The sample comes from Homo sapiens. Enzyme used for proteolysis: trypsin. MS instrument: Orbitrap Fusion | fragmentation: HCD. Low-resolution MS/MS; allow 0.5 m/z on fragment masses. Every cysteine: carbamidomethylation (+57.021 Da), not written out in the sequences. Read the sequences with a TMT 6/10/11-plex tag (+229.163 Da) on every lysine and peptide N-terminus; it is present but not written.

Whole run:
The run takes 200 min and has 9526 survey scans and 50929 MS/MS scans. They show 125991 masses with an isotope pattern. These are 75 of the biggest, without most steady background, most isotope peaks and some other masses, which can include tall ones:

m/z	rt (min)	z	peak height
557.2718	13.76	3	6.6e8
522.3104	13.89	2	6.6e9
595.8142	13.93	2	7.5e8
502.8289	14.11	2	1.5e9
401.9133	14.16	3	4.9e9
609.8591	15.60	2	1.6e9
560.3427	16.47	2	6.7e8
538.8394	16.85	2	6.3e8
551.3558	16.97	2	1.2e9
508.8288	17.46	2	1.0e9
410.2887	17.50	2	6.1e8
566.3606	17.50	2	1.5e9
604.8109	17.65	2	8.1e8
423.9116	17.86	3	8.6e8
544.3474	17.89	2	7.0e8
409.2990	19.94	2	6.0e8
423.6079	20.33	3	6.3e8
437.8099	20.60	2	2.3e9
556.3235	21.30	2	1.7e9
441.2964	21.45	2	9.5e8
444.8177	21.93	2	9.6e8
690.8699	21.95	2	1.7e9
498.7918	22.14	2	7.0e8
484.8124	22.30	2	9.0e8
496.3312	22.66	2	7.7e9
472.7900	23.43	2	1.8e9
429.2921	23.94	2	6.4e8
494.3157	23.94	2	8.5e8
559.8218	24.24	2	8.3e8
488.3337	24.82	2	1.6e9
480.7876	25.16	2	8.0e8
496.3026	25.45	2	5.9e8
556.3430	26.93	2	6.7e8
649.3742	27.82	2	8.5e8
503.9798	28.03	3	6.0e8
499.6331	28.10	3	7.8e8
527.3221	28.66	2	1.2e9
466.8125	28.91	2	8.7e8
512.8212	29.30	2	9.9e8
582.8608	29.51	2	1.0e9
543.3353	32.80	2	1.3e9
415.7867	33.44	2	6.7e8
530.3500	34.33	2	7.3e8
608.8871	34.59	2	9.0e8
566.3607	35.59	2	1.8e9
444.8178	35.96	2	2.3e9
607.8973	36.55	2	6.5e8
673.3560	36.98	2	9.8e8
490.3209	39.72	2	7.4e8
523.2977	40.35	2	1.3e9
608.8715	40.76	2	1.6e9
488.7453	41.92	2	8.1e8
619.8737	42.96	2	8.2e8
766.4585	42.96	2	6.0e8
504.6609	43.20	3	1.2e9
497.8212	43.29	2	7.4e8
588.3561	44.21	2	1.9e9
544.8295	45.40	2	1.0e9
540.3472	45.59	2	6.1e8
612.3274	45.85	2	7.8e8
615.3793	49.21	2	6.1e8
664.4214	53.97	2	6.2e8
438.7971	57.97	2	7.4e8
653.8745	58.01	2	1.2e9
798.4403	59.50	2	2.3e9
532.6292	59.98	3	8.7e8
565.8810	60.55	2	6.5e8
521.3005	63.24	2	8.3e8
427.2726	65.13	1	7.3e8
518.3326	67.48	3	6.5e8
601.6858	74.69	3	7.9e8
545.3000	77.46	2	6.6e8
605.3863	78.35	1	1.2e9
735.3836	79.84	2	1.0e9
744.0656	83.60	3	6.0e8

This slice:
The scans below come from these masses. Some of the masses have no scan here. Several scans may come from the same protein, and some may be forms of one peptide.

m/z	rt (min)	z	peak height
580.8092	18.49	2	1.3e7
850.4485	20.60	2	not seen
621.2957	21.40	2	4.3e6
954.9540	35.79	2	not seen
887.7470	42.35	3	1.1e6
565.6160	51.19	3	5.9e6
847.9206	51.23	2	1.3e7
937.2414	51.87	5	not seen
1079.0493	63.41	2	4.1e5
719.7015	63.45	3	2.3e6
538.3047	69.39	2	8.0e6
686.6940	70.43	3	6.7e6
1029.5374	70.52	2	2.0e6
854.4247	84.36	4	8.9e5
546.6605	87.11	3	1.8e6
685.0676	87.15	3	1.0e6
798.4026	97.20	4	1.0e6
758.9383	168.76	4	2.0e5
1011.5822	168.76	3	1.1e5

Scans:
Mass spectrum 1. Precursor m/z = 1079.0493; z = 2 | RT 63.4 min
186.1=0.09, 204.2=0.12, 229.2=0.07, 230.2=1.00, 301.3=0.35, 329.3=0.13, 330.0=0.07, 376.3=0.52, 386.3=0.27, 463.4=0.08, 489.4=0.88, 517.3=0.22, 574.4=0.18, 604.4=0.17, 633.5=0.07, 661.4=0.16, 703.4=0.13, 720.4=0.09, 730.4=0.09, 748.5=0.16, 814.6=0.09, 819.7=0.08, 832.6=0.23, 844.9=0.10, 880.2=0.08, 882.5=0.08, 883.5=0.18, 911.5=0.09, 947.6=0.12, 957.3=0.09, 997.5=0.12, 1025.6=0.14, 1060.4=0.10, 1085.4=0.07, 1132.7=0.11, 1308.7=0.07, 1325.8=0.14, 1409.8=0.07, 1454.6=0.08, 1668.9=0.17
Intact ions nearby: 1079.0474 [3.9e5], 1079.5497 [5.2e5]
First choice: VGMGSSYNGQDEVDIK
Reliability: very strong
Ions assigned:
- 376.3: y1
- 604.4: y3
- 703.4: y4
- 832.6: y5
- 947.6: y6
- 1132.7: y8
- 1409.8: y10
- 329.3: b1
- 386.3: b2
- 517.3: b3
- 574.4: b4
- 661.4: b5
- 748.5: b6
- 911.5: b7
- 1025.6: b8
- 1325.8: b11
- 1454.6: b12
- 1668.9: b14
- 814.6: y5-H2O
- 730.4: b6-H2O
- 1308.7: b11-NH3
- 301.3: a1
- 633.5: a5
- 720.4: a6
- 883.5: a7
- 997.5: a8
- 489.4: a3 or y2

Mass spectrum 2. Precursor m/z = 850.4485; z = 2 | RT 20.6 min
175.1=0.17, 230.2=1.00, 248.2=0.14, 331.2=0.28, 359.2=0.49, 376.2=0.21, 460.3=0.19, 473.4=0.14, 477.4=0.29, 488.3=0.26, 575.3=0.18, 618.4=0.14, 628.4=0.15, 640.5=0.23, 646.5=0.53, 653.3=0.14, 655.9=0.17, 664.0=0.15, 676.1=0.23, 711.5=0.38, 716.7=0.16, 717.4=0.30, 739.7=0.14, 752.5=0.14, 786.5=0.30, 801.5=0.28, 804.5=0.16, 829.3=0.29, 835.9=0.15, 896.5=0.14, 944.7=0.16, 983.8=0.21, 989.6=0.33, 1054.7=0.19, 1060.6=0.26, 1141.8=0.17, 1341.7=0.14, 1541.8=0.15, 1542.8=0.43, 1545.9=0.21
First choice: EESAASGGAAYTK
Reliability: very strong
Ions assigned:
- 376.2: y1
- 477.4: y2
- 640.5: y3
- 711.5: y4
- 896.5: y7
- 983.8: y8
- 1054.7: y9
- 1341.7: y12
- 359.2: b1
- 488.3: b2
- 575.3: b3
- 646.5: b4
- 717.4: b5
- 804.5: b6
- 989.6: b9
- 1060.6: b10
- 628.4: b4-H2O
- 786.5: b6-H2O
- 331.2: a1
- 618.4: a4
- 460.3: a2 or y2-NH3

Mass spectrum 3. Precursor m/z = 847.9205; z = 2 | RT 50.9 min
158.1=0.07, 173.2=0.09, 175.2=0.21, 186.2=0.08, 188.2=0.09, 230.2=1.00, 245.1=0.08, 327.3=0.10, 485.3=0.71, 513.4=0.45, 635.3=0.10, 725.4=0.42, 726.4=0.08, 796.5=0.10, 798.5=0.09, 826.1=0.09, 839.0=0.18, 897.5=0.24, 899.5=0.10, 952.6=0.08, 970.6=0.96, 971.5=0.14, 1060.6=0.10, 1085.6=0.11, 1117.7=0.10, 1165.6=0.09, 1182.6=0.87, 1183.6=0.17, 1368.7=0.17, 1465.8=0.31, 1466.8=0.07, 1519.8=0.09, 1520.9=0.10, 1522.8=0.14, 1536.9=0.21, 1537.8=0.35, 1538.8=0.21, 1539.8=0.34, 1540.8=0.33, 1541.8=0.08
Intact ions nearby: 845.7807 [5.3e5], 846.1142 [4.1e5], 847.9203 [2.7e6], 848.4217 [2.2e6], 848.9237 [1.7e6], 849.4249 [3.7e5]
First choice: PWPDATYGTGSASR
Reliability: very strong
Ions assigned:
- 175.2: y1
- 635.3: y7
- 798.5: y8
- 899.5: y9
- 970.6: y10
- 1085.6: y11
- 1182.6: y12
- 1368.7: y13
- 327.3: b1
- 513.4: b2
- 725.4: b4
- 796.5: b5
- 897.5: b6
- 1060.6: b7
- 1117.7: b8
- 1520.9: b13
- 158.1: y1-NH3
- 245.1: y2-NH3
- 952.6: y10-H2O
- 1165.6: y12-NH3
- 485.3: a2
- 839.0: p-H2O^2
- 726.4: b4+i
- 971.5: y10+i
- 1183.6: y12+i

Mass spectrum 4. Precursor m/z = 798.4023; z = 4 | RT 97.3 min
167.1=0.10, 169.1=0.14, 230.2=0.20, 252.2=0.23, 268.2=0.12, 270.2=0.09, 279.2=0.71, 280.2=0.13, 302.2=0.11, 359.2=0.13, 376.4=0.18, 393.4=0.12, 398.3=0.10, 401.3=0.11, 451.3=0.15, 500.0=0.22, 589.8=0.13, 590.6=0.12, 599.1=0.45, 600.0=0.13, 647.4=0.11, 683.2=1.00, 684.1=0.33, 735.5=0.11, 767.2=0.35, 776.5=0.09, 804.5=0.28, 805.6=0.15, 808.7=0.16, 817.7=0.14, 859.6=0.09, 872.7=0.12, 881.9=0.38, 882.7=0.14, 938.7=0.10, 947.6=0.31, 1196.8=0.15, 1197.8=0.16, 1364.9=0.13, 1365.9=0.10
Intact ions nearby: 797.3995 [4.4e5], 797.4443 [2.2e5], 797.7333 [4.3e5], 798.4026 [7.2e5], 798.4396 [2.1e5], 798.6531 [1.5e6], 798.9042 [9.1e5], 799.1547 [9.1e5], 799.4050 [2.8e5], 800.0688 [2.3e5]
First choice: RPSYAPPPTPAPATQMPSTPGFVGYNPY
Reliability: strong
Ions assigned:
- 279.2: y2
- 393.4: y3
- 859.6: y7
- 804.5: b5
- 451.3: b6^2
- 500.0: b7^2
- 1196.8: b9
- 599.1: b9^2
- 647.4: b10^2
- 1364.9: b11
- 683.2: b11^2
- 767.2: b13^2
- 817.7: b14^2
- 881.9: b15^2
- 808.7: b14-H2O^2
- 872.7: b15-H2O^2
- 776.5: a5
- 805.6: b5+i
- 1365.9: b11+i

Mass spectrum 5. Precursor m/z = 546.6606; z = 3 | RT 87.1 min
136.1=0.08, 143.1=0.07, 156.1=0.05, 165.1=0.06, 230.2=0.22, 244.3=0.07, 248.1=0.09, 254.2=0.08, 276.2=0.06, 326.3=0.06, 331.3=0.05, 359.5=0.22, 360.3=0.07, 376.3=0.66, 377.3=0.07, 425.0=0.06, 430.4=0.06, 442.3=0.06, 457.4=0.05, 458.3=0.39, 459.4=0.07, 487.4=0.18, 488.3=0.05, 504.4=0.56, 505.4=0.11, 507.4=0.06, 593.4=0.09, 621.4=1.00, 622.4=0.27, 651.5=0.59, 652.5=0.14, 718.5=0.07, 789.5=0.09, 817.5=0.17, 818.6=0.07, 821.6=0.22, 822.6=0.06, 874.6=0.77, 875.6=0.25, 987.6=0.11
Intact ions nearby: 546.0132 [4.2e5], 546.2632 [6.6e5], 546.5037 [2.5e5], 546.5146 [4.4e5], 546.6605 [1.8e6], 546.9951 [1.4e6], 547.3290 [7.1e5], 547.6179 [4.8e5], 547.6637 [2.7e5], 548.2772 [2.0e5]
First choice: EVYPVGIFQK
Reliability: very strong
Ions assigned:
- 376.3: y1
- 504.4: y2
- 651.5: y3
- 326.3: y3^2
- 821.6: y5
- 458.3: b2
- 621.4: b3
- 718.5: b4
- 817.5: b5
- 874.6: b6
- 987.6: b7
- 487.4: y2-NH3
- 331.3: a1
- 430.4: a2
- 593.4: a3
- 789.5: a5
- 136.1: imm Y
- 377.3: y1+i
- 459.4: b2+i
- 488.3: y2-NH3+i
- 505.4: y2+i
- 622.4: b3+i
- 652.5: y3+i
- 818.6: b5+i
- 822.6: y5+i
- 875.6: b6+i

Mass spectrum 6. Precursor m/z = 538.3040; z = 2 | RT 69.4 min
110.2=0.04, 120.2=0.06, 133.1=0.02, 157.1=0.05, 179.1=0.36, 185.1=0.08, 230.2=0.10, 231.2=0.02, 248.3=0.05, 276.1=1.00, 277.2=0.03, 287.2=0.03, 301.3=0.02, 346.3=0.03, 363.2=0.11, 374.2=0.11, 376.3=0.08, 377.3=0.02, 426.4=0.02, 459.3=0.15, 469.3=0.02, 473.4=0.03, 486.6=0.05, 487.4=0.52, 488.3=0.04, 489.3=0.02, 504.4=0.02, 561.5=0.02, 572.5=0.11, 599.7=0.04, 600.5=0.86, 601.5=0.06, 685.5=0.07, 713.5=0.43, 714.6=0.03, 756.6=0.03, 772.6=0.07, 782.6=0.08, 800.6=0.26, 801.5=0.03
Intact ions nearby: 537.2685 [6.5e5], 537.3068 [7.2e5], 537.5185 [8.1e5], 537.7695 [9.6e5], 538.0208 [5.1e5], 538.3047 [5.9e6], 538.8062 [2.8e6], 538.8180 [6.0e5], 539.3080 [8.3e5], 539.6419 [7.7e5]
First choice: GSIIISPC
Reliability: very strong
Ions assigned:
- 179.1: y1
- 276.1: y2
- 363.2: y3
- 287.2: b1
- 374.2: b2
- 487.4: b3
- 600.5: b4
- 713.5: b5
- 800.6: b6
- 469.3: b3-H2O
- 782.6: b6-H2O
- 346.3: a2
- 459.3: a3
- 572.5: a4
- 685.5: a5
- 772.6: a6
- 488.3: b3+i
- 601.5: b4+i
- 714.6: b5+i
- 801.5: b6+i

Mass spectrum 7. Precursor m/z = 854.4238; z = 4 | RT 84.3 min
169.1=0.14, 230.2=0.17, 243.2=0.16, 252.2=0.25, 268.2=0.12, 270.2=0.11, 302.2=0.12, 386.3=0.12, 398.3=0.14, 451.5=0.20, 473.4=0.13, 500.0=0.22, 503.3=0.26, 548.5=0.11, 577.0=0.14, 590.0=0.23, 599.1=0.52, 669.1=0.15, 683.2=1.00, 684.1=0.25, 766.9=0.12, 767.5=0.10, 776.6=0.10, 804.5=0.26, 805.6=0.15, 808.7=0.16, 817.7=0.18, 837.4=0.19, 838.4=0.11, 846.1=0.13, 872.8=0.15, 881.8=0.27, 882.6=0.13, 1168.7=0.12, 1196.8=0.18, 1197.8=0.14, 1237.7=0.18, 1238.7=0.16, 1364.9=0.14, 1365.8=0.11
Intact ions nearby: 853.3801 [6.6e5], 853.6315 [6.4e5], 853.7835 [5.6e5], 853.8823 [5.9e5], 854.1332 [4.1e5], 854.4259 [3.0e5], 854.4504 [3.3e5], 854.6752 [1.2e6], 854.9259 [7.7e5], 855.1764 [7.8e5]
Against scan 4, the neutral mass is about 224.09 Da heavier. The peaks in common include scan 4's b6^2, b7^2, b9, b9^2, b11, b11^2, b14^2 and b15^2. Shifted by that mass: scan 4's y2 to 503.3 (y4 here).
First choice: RPSYAPPPTPAPATQMPSTPGFVGYNPYSH
Reliability: strong
Ions assigned:
- 243.2: y2
- 503.3: y4
- 252.2: y4^2
- 837.4: y7
- 1237.7: y11
- 386.3: b1
- 804.5: b5
- 451.5: b6^2
- 500.0: b7^2
- 548.5: b8^2
- 1196.8: b9
- 599.1: b9^2
- 1364.9: b11
- 683.2: b11^2
- 817.7: b14^2
- 881.8: b15^2
- 776.6: a5
- 1168.7: a9
- 805.6: b5+i
- 838.4: y7+i
- 1197.8: b9+i
- 1238.7: y11+i
- 1365.8: b11+i

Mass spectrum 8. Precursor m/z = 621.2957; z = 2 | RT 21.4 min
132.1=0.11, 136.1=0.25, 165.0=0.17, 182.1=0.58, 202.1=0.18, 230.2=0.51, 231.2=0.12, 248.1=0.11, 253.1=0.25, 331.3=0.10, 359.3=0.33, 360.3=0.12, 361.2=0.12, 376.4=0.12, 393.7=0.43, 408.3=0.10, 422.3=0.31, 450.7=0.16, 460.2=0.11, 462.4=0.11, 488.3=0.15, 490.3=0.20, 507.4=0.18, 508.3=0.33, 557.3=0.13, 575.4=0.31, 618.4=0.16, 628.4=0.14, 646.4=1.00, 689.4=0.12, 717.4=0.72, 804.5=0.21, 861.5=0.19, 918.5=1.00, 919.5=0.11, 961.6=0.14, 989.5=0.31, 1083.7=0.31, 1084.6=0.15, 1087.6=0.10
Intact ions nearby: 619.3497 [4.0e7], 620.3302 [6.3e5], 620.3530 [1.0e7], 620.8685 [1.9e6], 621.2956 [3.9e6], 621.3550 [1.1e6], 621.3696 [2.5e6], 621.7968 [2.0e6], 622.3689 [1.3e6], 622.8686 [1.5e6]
Compared with scan 2, this peptide measures about 458.31 Da lighter. Shared peaks include that scan's b1, b2, b3, b4, b5, b6 and b9. Shifted by that mass: scan 2's y3 to 182.1 (y1 here), y4 to 253.1 (y2 here).
First choice: EESAASGGAAY
Reliability: very strong
Ions assigned:
- 182.1: y1
- 253.1: y2
- 359.3: b1
- 488.3: b2
- 575.4: b3
- 646.4: b4
- 717.4: b5
- 804.5: b6
- 861.5: b7
- 918.5: b8
- 989.5: b9
- 557.3: b3-H2O
- 628.4: b4-H2O
- 331.3: a1
- 460.2: a2
- 618.4: a4
- 689.4: a5
- 961.6: a9
- 136.1: imm Y
- 919.5: b8+i

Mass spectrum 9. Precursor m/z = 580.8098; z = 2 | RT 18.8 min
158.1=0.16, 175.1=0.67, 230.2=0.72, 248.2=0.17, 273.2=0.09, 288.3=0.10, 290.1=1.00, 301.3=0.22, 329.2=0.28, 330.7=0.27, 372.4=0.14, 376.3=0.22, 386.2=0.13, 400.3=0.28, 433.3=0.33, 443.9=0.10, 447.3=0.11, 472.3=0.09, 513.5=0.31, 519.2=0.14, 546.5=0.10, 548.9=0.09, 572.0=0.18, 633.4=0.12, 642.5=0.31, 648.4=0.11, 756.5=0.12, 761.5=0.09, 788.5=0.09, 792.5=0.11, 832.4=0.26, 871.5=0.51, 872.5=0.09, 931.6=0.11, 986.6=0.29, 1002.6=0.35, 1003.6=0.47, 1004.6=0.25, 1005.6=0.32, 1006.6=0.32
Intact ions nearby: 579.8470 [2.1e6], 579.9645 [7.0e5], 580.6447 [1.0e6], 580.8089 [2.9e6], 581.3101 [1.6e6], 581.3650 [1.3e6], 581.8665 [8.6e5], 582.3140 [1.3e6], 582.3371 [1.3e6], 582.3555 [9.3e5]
First choice: VALENDDR
Reliability: very strong
Ions assigned:
- 175.1: y1
- 290.1: y2
- 519.2: y4
- 648.4: y5
- 761.5: y6
- 832.4: y7
- 329.2: b1
- 400.3: b2
- 513.5: b3
- 642.5: b4
- 756.5: b5
- 871.5: b6
- 986.6: b7
- 158.1: y1-NH3
- 273.2: y2-NH3
- 301.3: a1
- 372.4: a2 or y6-H2O^2
- 572.0: p-H2O^2
- 872.5: b6+i

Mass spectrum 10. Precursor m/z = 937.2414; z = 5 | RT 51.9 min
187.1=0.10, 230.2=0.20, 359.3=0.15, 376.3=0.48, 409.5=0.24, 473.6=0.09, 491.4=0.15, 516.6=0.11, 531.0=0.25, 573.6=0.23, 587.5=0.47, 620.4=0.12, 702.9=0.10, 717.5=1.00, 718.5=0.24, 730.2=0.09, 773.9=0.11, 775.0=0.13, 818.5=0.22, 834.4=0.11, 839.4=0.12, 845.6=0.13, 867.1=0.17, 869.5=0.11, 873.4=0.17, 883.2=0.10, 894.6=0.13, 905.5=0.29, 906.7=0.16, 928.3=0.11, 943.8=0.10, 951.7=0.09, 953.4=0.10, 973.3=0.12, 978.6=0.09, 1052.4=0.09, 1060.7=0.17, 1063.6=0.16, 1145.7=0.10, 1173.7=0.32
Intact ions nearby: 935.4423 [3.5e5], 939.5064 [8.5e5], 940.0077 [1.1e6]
First choice: KDDENIPM(+15.99)ETEETHLEETTESQQNGEEGTSTPEDK with an M+1 precursor
Reliability: strong
Ions assigned:
- 376.3: y1
- 491.4: y2
- 620.4: y3
- 717.5: y4
- 818.5: y5
- 905.5: y6
- 1063.6: y8
- 587.5: b1
- 409.5: b3^2
- 1060.7: b5
- 531.0: b5^2
- 1173.7: b6
- 773.9: b9^2
- 953.4: b12^2
- 839.4: b17^3
- 978.6: b21^3
- 1145.7: a6
- 359.3: y1-NH3 or y4^2
- 718.5: y4+i
- 906.7: y6+i

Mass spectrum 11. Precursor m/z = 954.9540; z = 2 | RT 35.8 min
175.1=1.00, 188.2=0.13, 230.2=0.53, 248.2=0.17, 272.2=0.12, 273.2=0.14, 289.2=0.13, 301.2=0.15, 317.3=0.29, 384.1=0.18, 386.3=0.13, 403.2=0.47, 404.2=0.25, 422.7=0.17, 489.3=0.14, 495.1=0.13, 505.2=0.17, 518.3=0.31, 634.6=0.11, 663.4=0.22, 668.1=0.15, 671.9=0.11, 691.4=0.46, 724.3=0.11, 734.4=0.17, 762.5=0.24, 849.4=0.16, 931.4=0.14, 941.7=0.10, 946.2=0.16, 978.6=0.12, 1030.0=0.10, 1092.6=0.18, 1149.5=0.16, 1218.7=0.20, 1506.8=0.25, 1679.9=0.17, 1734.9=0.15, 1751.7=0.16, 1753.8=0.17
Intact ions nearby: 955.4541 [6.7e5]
First choice: SSTGEASENGLEDIDR
Reliability: very strong
Ions assigned:
- 175.1: y1
- 403.2: y3
- 518.3: y4
- 931.4: y8
- 1218.7: y11
- 317.3: b1
- 505.2: b3
- 691.4: b5
- 762.5: b6
- 849.4: b7
- 978.6: b8
- 1092.6: b9
- 1149.5: b10
- 1506.8: b13
- 1734.9: b15
- 272.2: y2-H2O
- 273.2: y2-NH3
- 289.2: a1
- 663.4: a5
- 734.4: a6
- 386.3: b2-H2O or y3-NH3
- 946.2: p-H2O^2

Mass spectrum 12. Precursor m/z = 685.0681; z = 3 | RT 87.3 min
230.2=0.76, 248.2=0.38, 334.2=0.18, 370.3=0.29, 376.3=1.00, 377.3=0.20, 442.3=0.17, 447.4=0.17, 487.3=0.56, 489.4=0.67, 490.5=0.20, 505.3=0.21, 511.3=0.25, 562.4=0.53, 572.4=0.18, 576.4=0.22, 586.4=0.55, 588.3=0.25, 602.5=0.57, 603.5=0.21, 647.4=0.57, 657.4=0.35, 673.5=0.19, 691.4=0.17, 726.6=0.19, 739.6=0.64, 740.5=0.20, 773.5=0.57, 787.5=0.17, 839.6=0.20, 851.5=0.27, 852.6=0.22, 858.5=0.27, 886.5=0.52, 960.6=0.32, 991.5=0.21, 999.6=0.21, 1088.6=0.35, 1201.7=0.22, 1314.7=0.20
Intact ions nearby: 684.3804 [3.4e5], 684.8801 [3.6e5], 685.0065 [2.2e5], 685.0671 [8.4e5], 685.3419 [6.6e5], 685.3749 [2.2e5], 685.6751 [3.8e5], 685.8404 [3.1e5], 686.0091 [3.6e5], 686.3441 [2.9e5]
First choice: SVCAPSEQLLHLIK
Reliability: very strong
Ions assigned:
- 376.3: y1
- 489.4: y2
- 602.5: y3
- 739.6: y4
- 370.3: y4^2
- 576.4: b3
- 647.4: b4
- 960.6: b7
- 1088.6: b8
- 1201.7: b9
- 1314.7: b10
- 839.6: b13^2
- 726.6: b11^2 or b5-H2O
- 377.3: y1+i
- 490.5: y2+i
- 603.5: y3+i
- 740.5: y4+i

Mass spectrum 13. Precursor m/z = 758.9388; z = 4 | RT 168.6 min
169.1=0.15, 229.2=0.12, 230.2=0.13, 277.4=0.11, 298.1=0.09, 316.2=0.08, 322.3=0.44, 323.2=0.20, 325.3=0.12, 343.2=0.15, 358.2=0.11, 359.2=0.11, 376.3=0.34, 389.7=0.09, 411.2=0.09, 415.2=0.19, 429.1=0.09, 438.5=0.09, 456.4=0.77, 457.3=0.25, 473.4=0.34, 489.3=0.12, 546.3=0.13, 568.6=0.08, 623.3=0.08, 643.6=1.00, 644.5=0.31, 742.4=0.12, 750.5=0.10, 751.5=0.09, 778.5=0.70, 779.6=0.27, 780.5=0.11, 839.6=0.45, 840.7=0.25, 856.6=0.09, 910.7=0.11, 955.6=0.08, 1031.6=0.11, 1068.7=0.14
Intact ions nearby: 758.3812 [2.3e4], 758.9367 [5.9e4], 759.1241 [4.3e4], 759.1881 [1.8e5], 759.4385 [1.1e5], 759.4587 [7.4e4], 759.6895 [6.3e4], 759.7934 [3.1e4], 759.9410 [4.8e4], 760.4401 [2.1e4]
First choice: IIPPQPMEGLGFLDALNSAPVPGIK
Reliability: strong
Ions assigned:
- 376.3: y1
- 489.3: y2
- 546.3: y3
- 643.6: y4
- 322.3: y4^2
- 742.4: y5
- 839.6: y6
- 910.7: y7
- 343.2: b1
- 456.4: b2
- 277.4: b3^2
- 778.5: b5
- 358.2: y1-H2O
- 359.2: y1-NH3
- 750.5: a5
- 438.5: b6^2 or b2-H2O
- 457.3: b2+i
- 644.5: y4+i
- 779.6: b5+i
- 840.7: y6+i

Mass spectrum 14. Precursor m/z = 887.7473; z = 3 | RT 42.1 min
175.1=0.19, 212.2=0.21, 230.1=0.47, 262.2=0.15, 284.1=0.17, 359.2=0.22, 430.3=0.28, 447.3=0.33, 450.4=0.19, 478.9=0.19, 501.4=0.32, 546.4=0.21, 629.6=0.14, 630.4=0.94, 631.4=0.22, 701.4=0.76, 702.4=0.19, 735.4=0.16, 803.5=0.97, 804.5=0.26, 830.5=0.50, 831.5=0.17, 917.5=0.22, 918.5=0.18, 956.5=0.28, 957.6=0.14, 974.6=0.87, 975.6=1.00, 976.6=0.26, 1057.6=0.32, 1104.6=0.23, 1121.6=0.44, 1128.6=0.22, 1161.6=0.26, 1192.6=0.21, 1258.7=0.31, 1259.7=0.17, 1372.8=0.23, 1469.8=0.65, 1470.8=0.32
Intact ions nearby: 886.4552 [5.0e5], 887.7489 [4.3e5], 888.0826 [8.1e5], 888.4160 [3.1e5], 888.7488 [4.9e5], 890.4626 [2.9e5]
First choice: EAAEAESGM(+15.99)APGGPGEGDGSLVNASR
Reliability: very strong
Ions assigned:
- 175.1: y1
- 262.2: y2
- 447.3: y4
- 546.4: y5
- 803.5: y8
- 918.5: y9
- 975.6: y10
- 1104.6: y11
- 1161.6: y12
- 1258.7: y13
- 1372.8: y15
- 1469.8: y16
- 735.4: y16^2
- 359.2: b1
- 501.4: b3
- 630.4: b4
- 701.4: b5
- 830.5: b6
- 917.5: b7
- 974.6: b8
- 1121.6: b9
- 1192.6: b10
- 956.5: b8-H2O
- 430.3: b2 or y4-NH3
- 631.4: b4+i
- 804.5: y8+i
- 831.5: b6+i
- 976.6: y10+i
- 1259.7: y13+i
- 1470.8: y16+i

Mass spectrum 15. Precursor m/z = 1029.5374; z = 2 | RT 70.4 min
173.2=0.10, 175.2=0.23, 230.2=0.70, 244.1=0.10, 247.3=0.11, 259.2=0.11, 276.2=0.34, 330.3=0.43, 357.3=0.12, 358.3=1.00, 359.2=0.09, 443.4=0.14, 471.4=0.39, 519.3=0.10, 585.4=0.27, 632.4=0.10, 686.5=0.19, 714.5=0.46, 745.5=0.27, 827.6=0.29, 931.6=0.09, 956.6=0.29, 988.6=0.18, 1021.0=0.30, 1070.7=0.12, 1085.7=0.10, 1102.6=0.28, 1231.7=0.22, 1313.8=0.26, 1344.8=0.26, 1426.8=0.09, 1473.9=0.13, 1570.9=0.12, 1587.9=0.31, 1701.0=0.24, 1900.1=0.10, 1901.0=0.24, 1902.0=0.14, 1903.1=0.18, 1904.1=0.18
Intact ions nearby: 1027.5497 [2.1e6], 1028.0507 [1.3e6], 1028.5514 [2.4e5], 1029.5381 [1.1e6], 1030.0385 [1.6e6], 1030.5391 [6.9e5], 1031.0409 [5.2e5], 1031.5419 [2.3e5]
First choice: QINELENGGEILNETR
Reliability: very strong
Ions assigned:
- 175.2: y1
- 276.2: y2
- 519.3: y4
- 632.4: y5
- 745.5: y6
- 931.6: y8
- 988.6: y9
- 1102.6: y10
- 1231.7: y11
- 1344.8: y12
- 1473.9: y13
- 1587.9: y14
- 1701.0: y15
- 358.3: b1
- 471.4: b2
- 585.4: b3
- 714.5: b4
- 827.6: b5
- 956.6: b6
- 1070.7: b7
- 1313.8: b10
- 1426.8: b11
- 259.2: y2-NH3
- 1085.7: y10-NH3
- 1570.9: y14-NH3
- 330.3: a1
- 443.4: a2
- 686.5: a4
- 1021.0: p-H2O^2
- 359.2: b1+i

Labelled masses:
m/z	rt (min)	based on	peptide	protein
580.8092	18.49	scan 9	VALENDDR	ATXN2
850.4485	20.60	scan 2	EESAASGGAAYTK	THRAP3
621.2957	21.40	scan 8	EESAASGGAAY	THRAP3
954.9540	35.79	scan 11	SSTGEASENGLEDIDR	TCF25
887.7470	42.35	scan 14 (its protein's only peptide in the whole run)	EAAEAESGM(+15.99)APGGPGEGDGSLVNASR	DHX30 (rests on one peptide)
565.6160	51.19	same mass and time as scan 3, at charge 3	PWPDATYGTGSASR	THRAP3
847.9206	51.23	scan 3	PWPDATYGTGSASR	THRAP3
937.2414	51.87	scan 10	KDDENIPM(+15.99)ETEETHLEETTESQQNGEEGTSTPEDK with an M+1 precursor	SMARCE1
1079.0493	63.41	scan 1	VGMGSSYNGQDEVDIK	FTO
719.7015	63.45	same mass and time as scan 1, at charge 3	VGMGSSYNGQDEVDIK	FTO
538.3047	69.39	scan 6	GSIIISPC	DNAJA3
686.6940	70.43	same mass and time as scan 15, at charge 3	QINELENGGEILNETR	GATB
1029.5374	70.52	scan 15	QINELENGGEILNETR	GATB
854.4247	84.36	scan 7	RPSYAPPPTPAPATQMPSTPGFVGYNPYSH	SMARCE1
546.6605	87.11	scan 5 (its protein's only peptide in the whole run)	EVYPVGIFQK	MAD2L2 (rests on one peptide)
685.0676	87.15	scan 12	SVCAPSEQLLHLIK	CSTF1
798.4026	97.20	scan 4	RPSYAPPPTPAPATQMPSTPGFVGYNPY	SMARCE1
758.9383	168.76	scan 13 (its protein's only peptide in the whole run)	IIPPQPMEGLGFLDALNSAPVPGIK	PPP1R10 (rests on one peptide)
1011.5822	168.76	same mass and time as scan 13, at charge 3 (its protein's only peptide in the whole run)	IIPPQPMEGLGFLDALNSAPVPGIK	PPP1R10 (rests on one peptide)

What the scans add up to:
- Scans 2, 3 and 8: 3 peptides of Thyroid hormone receptor-associated protein 3 (THRAP3, Q9Y2W1). These scans cover residues 222-235 and 334-346 of its 955 residues.
- Scans 4, 7 and 10: 3 peptides of SWI/SNF-related matrix-associated actin-dependent regulator of chromatin subfamily E member 1 (SMARCE1, Q969G3). These scans cover residues 4-33 and 333-367 of its 411 residues.